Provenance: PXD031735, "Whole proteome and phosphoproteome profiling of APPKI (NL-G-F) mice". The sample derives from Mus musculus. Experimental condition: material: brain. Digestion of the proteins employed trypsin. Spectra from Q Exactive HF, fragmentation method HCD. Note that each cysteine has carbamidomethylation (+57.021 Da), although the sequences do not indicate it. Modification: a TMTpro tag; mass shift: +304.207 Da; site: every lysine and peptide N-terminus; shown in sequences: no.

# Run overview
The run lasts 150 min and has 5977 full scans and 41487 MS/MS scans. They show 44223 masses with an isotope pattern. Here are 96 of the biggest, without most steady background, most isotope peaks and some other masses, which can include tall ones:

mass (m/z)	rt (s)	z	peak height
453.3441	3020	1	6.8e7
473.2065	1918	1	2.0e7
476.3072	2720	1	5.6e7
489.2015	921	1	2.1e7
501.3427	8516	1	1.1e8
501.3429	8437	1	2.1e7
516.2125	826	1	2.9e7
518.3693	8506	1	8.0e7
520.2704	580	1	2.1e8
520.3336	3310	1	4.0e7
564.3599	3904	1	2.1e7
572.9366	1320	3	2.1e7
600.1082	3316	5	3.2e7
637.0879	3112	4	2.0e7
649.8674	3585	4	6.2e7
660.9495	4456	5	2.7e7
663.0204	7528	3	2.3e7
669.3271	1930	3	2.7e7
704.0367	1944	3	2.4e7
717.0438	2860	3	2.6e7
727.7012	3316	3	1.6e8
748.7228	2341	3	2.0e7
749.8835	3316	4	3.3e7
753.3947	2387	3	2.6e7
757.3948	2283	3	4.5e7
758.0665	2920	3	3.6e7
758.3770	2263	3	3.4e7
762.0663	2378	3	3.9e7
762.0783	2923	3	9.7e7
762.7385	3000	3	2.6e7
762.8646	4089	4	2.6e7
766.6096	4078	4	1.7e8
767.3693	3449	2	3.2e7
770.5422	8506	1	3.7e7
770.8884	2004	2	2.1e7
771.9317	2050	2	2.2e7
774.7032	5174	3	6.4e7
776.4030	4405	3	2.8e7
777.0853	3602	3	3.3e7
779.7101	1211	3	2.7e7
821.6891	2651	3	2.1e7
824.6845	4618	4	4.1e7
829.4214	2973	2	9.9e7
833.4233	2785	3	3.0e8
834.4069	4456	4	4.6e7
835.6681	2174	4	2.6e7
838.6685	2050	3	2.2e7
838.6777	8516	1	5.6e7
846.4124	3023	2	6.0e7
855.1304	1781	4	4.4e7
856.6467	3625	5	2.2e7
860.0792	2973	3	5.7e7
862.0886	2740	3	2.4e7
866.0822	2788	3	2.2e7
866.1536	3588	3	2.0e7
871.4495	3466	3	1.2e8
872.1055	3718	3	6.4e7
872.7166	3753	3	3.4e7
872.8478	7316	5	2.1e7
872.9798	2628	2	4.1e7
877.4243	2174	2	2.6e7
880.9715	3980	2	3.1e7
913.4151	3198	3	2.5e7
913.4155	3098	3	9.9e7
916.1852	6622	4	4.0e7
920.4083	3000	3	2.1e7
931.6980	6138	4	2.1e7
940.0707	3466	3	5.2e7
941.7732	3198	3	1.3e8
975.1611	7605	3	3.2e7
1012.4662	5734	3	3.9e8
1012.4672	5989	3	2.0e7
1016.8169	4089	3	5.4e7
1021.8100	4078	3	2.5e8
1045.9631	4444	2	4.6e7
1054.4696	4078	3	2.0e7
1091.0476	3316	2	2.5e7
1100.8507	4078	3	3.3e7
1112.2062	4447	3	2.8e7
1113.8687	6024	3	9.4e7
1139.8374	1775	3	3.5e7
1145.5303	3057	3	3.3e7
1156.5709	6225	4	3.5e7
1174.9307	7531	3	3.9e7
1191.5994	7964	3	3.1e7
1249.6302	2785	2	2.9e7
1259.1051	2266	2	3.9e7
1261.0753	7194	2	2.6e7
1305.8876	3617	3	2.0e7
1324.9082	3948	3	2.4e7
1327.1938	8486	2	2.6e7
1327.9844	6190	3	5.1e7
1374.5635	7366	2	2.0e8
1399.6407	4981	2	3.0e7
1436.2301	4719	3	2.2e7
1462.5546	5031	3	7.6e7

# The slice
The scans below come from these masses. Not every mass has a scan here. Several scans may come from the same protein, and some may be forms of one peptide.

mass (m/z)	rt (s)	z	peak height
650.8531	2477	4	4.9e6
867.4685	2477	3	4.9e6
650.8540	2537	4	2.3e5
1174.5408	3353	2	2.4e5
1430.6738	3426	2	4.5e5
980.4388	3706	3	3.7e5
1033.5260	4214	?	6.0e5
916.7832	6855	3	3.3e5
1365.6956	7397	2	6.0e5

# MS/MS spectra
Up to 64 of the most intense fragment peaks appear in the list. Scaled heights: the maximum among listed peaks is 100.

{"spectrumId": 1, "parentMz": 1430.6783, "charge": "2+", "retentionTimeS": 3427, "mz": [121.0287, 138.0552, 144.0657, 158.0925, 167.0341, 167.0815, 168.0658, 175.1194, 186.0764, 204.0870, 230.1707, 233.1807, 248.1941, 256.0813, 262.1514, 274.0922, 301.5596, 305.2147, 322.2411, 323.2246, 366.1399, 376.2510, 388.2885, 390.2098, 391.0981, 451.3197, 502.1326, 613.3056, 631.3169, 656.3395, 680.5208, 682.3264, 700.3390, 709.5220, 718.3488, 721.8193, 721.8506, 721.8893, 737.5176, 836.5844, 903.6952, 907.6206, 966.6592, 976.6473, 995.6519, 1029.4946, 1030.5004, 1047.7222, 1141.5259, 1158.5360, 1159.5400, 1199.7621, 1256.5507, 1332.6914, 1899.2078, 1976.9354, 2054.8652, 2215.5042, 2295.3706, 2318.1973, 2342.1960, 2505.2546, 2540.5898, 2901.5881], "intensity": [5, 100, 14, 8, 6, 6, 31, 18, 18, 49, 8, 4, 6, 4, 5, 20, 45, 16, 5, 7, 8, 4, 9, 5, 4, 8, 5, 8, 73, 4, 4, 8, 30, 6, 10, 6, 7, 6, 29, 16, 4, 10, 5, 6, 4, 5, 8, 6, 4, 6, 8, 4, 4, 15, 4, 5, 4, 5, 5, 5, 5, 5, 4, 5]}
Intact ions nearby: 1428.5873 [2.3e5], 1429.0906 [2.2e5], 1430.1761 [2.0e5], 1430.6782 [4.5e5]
What it could be:
* KVAS(+79.97)VEEGDETLDS(+79.97)PGSQSR isolated at M+1, probability 90%
* KVAS(+79.97)VEEGDET(+79.97)LDSPGSQSR isolated at M+1, probability 5%
Positional isomers that this scan does not fully resolve.
Ion assignments under the best match: y1 (175.1194), y2 (262.1514), y3 (390.2098), y6 (631.3169), b1 (737.5176), b2 (836.5844), b3 (907.6206), y1-NH3 (158.0925), y6-H2O (613.3056), y7-H3PO4 (700.3390), y10-H3PO4 (1029.4946), y11-H3PO4 (1158.5360), b4-H3PO4 (976.6473), a1 (709.5220), tag ion (305.2147), y10-H3PO4 M+1 (1030.5004), y11-H3PO4 M+1 (1159.5400)

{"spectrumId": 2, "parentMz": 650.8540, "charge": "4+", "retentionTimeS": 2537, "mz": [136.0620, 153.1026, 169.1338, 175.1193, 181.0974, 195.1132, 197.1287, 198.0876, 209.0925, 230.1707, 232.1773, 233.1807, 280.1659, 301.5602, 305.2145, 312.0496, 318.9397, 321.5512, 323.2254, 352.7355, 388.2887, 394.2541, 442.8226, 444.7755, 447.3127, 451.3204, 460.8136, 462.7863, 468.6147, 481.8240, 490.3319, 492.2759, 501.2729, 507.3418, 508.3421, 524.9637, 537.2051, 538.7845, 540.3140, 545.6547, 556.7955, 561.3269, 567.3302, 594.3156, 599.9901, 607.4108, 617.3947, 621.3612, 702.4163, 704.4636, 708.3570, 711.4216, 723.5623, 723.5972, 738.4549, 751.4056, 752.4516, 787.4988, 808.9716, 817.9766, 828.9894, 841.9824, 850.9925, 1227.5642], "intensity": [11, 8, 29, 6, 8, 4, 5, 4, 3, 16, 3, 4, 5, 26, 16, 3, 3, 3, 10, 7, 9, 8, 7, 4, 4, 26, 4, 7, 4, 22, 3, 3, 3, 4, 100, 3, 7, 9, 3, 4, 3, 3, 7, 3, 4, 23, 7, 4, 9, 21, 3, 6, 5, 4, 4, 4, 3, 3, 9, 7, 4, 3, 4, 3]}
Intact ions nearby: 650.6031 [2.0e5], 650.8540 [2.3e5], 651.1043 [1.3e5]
What it could be:
* KRS(+79.97)PTENVNT(+79.97)PVGK isolated at M+1, probability 90%
Ion assignments: y1 (451.3204), y2 (508.3421), y3 (607.4108), y4 (704.4636), y4²⁺ (352.7355), b2²⁺ (447.3127), b7²⁺ (751.4056), b7³⁺ (501.2729), y2-H2O (490.3319), y5-H3PO4 (787.4988), y5-H3PO4²⁺ (394.2541), b3-H3PO4²⁺ (481.8240), b7-H3PO4²⁺ (702.4163), b9-H3PO4²⁺ (808.9716), int. PV-CO (169.1338), int. PV (197.1287), tag ion (305.2145)

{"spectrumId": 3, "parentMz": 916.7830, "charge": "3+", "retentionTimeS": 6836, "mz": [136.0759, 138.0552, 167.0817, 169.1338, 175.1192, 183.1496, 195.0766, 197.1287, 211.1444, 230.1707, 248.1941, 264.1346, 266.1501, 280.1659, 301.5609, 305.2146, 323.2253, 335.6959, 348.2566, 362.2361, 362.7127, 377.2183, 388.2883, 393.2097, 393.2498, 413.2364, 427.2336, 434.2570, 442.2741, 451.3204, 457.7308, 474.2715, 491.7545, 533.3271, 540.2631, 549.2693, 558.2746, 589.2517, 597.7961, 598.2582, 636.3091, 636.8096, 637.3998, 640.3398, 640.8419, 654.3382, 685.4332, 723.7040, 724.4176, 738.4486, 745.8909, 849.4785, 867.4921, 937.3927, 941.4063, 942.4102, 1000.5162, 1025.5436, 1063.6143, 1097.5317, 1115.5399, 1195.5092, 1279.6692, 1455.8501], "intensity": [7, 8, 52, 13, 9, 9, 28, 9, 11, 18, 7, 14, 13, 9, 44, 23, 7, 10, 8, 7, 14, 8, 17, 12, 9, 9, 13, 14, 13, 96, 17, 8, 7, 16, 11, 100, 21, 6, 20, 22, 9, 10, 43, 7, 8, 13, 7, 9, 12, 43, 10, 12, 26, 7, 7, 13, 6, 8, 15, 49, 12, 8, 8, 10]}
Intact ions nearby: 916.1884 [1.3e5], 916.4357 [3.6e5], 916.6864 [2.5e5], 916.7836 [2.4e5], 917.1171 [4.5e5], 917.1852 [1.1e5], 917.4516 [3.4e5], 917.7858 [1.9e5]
What it could be:
* HRGS(+79.97)EEDPLLS(+79.97)PVETWK, probability 99%
Ion assignments: y1 (451.3204), y2 (637.3998), y3 (738.4486), y4 (867.4921), y6 (1063.6143), b1 (442.2741), b7 (1195.5092), b7²⁺ (598.2582), y4-H2O (849.4785), y10-H3PO4 (1455.8501), b4-H3PO4 (724.4176), b4-H3PO4²⁺ (362.7127), b5-H3PO4²⁺ (427.2336), b6-H3PO4²⁺ (491.7545), b7-H3PO4 (1097.5317), b7-H3PO4²⁺ (549.2693), b7-H2O²⁺ (589.2517), b8-H3PO4²⁺ (597.7961), b9-H3PO4²⁺ (654.3382), int. PV-CO (169.1338), int. PL-CO (183.1496), int. PV (197.1287), int. PL (211.1444), tag ion (305.2146)

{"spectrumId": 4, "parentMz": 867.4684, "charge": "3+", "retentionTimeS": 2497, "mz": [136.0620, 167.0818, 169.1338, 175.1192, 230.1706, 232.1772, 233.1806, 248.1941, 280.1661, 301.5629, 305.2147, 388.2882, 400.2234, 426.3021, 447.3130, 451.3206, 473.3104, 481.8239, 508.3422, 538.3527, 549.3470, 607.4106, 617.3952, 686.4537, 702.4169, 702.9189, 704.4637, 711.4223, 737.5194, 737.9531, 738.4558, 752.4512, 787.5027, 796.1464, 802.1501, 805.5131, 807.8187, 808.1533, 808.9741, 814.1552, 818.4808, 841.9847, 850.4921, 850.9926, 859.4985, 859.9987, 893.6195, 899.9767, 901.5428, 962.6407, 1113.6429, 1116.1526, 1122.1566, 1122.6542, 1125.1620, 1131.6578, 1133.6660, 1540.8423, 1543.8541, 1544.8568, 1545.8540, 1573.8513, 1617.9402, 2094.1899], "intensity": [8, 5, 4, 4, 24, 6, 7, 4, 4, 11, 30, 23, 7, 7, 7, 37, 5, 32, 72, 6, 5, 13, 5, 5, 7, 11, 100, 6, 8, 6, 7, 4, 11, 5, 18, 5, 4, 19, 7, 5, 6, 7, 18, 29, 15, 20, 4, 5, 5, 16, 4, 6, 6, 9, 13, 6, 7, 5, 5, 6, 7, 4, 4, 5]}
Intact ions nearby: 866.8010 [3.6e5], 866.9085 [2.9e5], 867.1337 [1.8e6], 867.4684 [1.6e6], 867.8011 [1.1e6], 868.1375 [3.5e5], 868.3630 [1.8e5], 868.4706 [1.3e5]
What it could be:
* KRS(+79.97)PTENVNT(+79.97)PVGK isolated at M+1, probability 98%
Ion assignments: y1 (451.3206), y2 (508.3422), y3 (607.4106), y4 (704.4637), b1 (737.5194), b2 (893.6195), b2²⁺ (447.3130), y4-H2O (686.4537), y5-H3PO4 (787.5027), y6-H3PO4 (901.5428), b3-H3PO4 (962.6407), b3-H3PO4²⁺ (481.8239), b7-H3PO4²⁺ (702.4169), b9-H3PO4²⁺ (808.9741), tag ion (305.2147), b7-H3PO4²⁺ M+1 (702.9189)

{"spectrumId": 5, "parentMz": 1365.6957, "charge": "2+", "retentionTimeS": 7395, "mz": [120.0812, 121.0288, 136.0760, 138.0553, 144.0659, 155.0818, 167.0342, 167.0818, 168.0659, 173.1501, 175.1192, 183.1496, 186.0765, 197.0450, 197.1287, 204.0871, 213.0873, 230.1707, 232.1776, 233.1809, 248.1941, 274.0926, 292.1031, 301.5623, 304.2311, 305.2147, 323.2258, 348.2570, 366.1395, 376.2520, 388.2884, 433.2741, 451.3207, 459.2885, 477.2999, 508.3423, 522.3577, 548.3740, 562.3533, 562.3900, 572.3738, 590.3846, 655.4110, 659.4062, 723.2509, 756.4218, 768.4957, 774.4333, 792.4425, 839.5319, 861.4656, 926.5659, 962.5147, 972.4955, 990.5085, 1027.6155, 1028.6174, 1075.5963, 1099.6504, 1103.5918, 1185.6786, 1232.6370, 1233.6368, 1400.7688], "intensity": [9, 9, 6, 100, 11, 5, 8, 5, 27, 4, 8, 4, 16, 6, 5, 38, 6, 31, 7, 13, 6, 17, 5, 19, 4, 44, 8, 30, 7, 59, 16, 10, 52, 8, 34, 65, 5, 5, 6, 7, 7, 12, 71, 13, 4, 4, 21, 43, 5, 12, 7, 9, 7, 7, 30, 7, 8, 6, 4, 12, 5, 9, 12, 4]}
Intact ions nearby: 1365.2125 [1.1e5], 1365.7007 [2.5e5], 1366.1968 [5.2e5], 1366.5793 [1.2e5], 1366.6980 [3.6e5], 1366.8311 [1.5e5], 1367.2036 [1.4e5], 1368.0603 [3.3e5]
What it could be:
* ATLSDS(+79.97)EIETNSATSAIFGK, probability 75%
* ATLS(+79.97)DSEIETNSATSAIFGK, probability 25%
Positional isomers that this scan does not fully resolve.
Ion assignments under the best match: y1 (451.3207), y2 (508.3423), y3 (655.4110), y4 (768.4957), y5 (839.5319), y6 (926.5659), y7 (1027.6155), y9 (1185.6786), y11 (1400.7688), b1 (376.2520), b2 (477.2999), b3 (590.3846), b5 (792.4425), b2-H2O (459.2885), b3-H2O (572.3738), b4-H2O (659.4062), b5-H2O (774.4333), b6-H3PO4 (861.4656), b7-H3PO4 (990.5085), b8-H3PO4 (1103.5918), b9-H3PO4 (1232.6370), a1 (348.2570), a3 (562.3900), imm F (120.0812), tag ion (305.2147), y7 M+1 (1028.6174), b9-H3PO4 M+1 (1233.6368)

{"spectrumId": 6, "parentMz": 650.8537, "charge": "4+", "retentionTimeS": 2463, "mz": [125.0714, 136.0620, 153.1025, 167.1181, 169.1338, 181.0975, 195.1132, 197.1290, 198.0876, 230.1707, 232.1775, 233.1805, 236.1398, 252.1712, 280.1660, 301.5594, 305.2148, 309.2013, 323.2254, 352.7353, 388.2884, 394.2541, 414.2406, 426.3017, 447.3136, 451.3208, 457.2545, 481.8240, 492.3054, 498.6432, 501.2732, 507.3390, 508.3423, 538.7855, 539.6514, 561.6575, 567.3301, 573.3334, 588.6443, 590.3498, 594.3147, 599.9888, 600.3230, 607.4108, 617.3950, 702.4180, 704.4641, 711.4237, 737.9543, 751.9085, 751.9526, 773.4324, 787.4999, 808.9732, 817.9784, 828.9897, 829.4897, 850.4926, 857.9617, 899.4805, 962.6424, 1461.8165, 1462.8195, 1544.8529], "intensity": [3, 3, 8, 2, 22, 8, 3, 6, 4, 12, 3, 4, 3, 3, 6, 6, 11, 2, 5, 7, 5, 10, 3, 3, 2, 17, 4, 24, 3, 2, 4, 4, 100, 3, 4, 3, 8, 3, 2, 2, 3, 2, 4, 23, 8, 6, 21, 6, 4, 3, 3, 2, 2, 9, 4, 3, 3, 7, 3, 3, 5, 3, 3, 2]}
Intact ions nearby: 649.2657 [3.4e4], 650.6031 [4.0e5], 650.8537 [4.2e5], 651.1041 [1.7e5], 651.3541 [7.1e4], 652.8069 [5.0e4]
What it could be:
* KRS(+79.97)PTENVNT(+79.97)PVGK isolated at M+1, probability 98%
Ion assignments: y1 (451.3208), y2 (508.3423), y3 (607.4108), y4 (704.4641), y4²⁺ (352.7353), b2²⁺ (447.3136), b7³⁺ (501.2732), b9²⁺ (857.9617), y5-H3PO4 (787.4999), y5-H3PO4²⁺ (394.2541), b3-H3PO4 (962.6424), b3-H3PO4²⁺ (481.8240), b7-H3PO4²⁺ (702.4180), b8-H3PO4²⁺ (751.9526), b9-H3PO4²⁺ (808.9732), b10-H3PO4²⁺ (899.4805), int. PV-CO (169.1338), int. PV (197.1290), tag ion (305.2148)

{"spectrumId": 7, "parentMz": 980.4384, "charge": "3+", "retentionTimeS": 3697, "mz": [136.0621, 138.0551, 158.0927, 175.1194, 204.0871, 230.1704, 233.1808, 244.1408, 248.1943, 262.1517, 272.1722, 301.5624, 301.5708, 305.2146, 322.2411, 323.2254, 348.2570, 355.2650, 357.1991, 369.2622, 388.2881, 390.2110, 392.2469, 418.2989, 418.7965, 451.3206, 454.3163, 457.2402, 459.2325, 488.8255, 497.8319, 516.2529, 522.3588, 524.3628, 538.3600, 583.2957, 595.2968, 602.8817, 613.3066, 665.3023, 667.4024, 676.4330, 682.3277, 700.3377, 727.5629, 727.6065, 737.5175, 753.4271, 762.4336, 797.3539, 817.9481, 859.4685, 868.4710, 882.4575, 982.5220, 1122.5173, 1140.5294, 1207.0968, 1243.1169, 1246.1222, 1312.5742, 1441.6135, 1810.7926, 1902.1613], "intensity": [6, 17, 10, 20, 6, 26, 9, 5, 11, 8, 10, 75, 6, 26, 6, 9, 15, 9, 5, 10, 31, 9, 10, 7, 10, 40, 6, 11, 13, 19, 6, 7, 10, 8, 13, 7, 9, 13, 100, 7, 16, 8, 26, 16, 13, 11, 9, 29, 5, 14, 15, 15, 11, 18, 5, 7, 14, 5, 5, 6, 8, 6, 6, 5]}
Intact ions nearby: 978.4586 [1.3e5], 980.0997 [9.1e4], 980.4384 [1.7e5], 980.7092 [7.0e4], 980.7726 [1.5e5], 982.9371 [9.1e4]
What it could be:
* KVAS(+79.97)VEEGDETLDS(+79.97)PGS(+79.97)QSR, probability 70%
* KVAS(+79.97)VEEGDET(+79.97)LDSPGS(+79.97)QSR, probability 20%
* KVAS(+79.97)VEEGDETLDS(+79.97)PGSQS(+79.97)R, probability 5%
Positional isomers that this scan does not fully resolve.
Ion assignments under the best match: y1 (175.1194), y2 (262.1517), y3 (390.2110), b1 (737.5175), b1²⁺ (369.2622), b2²⁺ (418.7965), b3²⁺ (454.3163), y1-NH3 (158.0927), y2-H2O (244.1408), y4-H3PO4 (459.2325), y5-H3PO4 (516.2529), y6-H3PO4 (613.3066), b4-H3PO4²⁺ (488.8255), b5-H3PO4²⁺ (538.3600), b6-H3PO4²⁺ (602.8817), b7-H3PO4²⁺ (667.4024), b9-H3PO4²⁺ (753.4271), b10-H3PO4²⁺ (817.9481), b11-H3PO4²⁺ (868.4710), b13-H3PO4²⁺ (982.5220), tag ion (305.2146)

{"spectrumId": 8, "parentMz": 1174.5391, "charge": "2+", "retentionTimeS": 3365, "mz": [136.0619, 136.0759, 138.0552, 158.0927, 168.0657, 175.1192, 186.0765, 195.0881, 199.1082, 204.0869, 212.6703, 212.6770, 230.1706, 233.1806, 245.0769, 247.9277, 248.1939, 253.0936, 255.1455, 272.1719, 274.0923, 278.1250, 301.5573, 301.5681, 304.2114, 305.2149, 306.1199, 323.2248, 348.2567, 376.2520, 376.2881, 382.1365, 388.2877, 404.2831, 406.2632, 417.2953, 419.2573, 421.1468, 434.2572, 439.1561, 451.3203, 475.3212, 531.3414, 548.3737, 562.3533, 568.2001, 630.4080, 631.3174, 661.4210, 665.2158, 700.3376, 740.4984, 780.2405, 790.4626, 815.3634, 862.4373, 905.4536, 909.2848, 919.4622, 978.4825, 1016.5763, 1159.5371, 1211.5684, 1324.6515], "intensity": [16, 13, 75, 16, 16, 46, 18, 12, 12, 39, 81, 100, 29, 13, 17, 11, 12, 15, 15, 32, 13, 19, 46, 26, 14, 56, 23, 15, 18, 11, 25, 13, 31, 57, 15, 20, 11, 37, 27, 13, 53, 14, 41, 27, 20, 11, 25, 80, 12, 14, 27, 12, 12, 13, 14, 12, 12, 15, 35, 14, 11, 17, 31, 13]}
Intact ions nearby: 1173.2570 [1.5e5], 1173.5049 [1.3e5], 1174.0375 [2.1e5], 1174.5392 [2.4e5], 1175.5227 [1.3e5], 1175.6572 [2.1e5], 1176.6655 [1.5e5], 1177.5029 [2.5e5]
What it could be:
* VASVEEGDETLDS(+79.97)PGSQSR isolated at M+1, probability 80%
Ion assignments: y1 (175.1192), y6 (631.3174), b1 (404.2831), b2 (475.3212), b3 (562.3533), b4 (661.4210), b5 (790.4626), y1-NH3 (158.0927), y7-H3PO4 (700.3376), y8-H3PO4 (815.3634), a1 (376.2881), tag ion (305.2149)

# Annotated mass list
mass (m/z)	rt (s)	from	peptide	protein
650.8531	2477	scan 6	KRS(+79.97)PTENVNT(+79.97)PVGK isolated at M+1	Madd
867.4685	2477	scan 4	KRS(+79.97)PTENVNT(+79.97)PVGK isolated at M+1	Madd
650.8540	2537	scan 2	KRS(+79.97)PTENVNT(+79.97)PVGK isolated at M+1	Madd
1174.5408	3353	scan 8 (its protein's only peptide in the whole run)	VASVEEGDETLDS(+79.97)PGSQSR isolated at M+1 (uncertain)	Plch2, if the peptide is right (rests on one peptide)
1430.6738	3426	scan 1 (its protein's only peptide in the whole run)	KVAS(+79.97)VEEGDETLDS(+79.97)PGSQSR isolated at M+1 (site uncertain)	Plch2 (rests on one peptide)
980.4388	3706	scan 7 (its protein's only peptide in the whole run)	KVAS(+79.97)VEEGDETLDS(+79.97)PGS(+79.97)QSR (site uncertain)	Plch2 (rests on one peptide)
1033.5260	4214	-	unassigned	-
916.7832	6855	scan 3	HRGS(+79.97)EEDPLLS(+79.97)PVETWK	Arhgap5
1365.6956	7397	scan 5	ATLSDS(+79.97)EIETNSATSAIFGK (site uncertain)	Madd

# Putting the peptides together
- Scans 2, 4, 5 and 6: 2 peptides of MAP kinase-activating death domain protein (Madd, Q80U28). These scans cover residues 1056-1069 and 1234-1253 of its 1577 residues.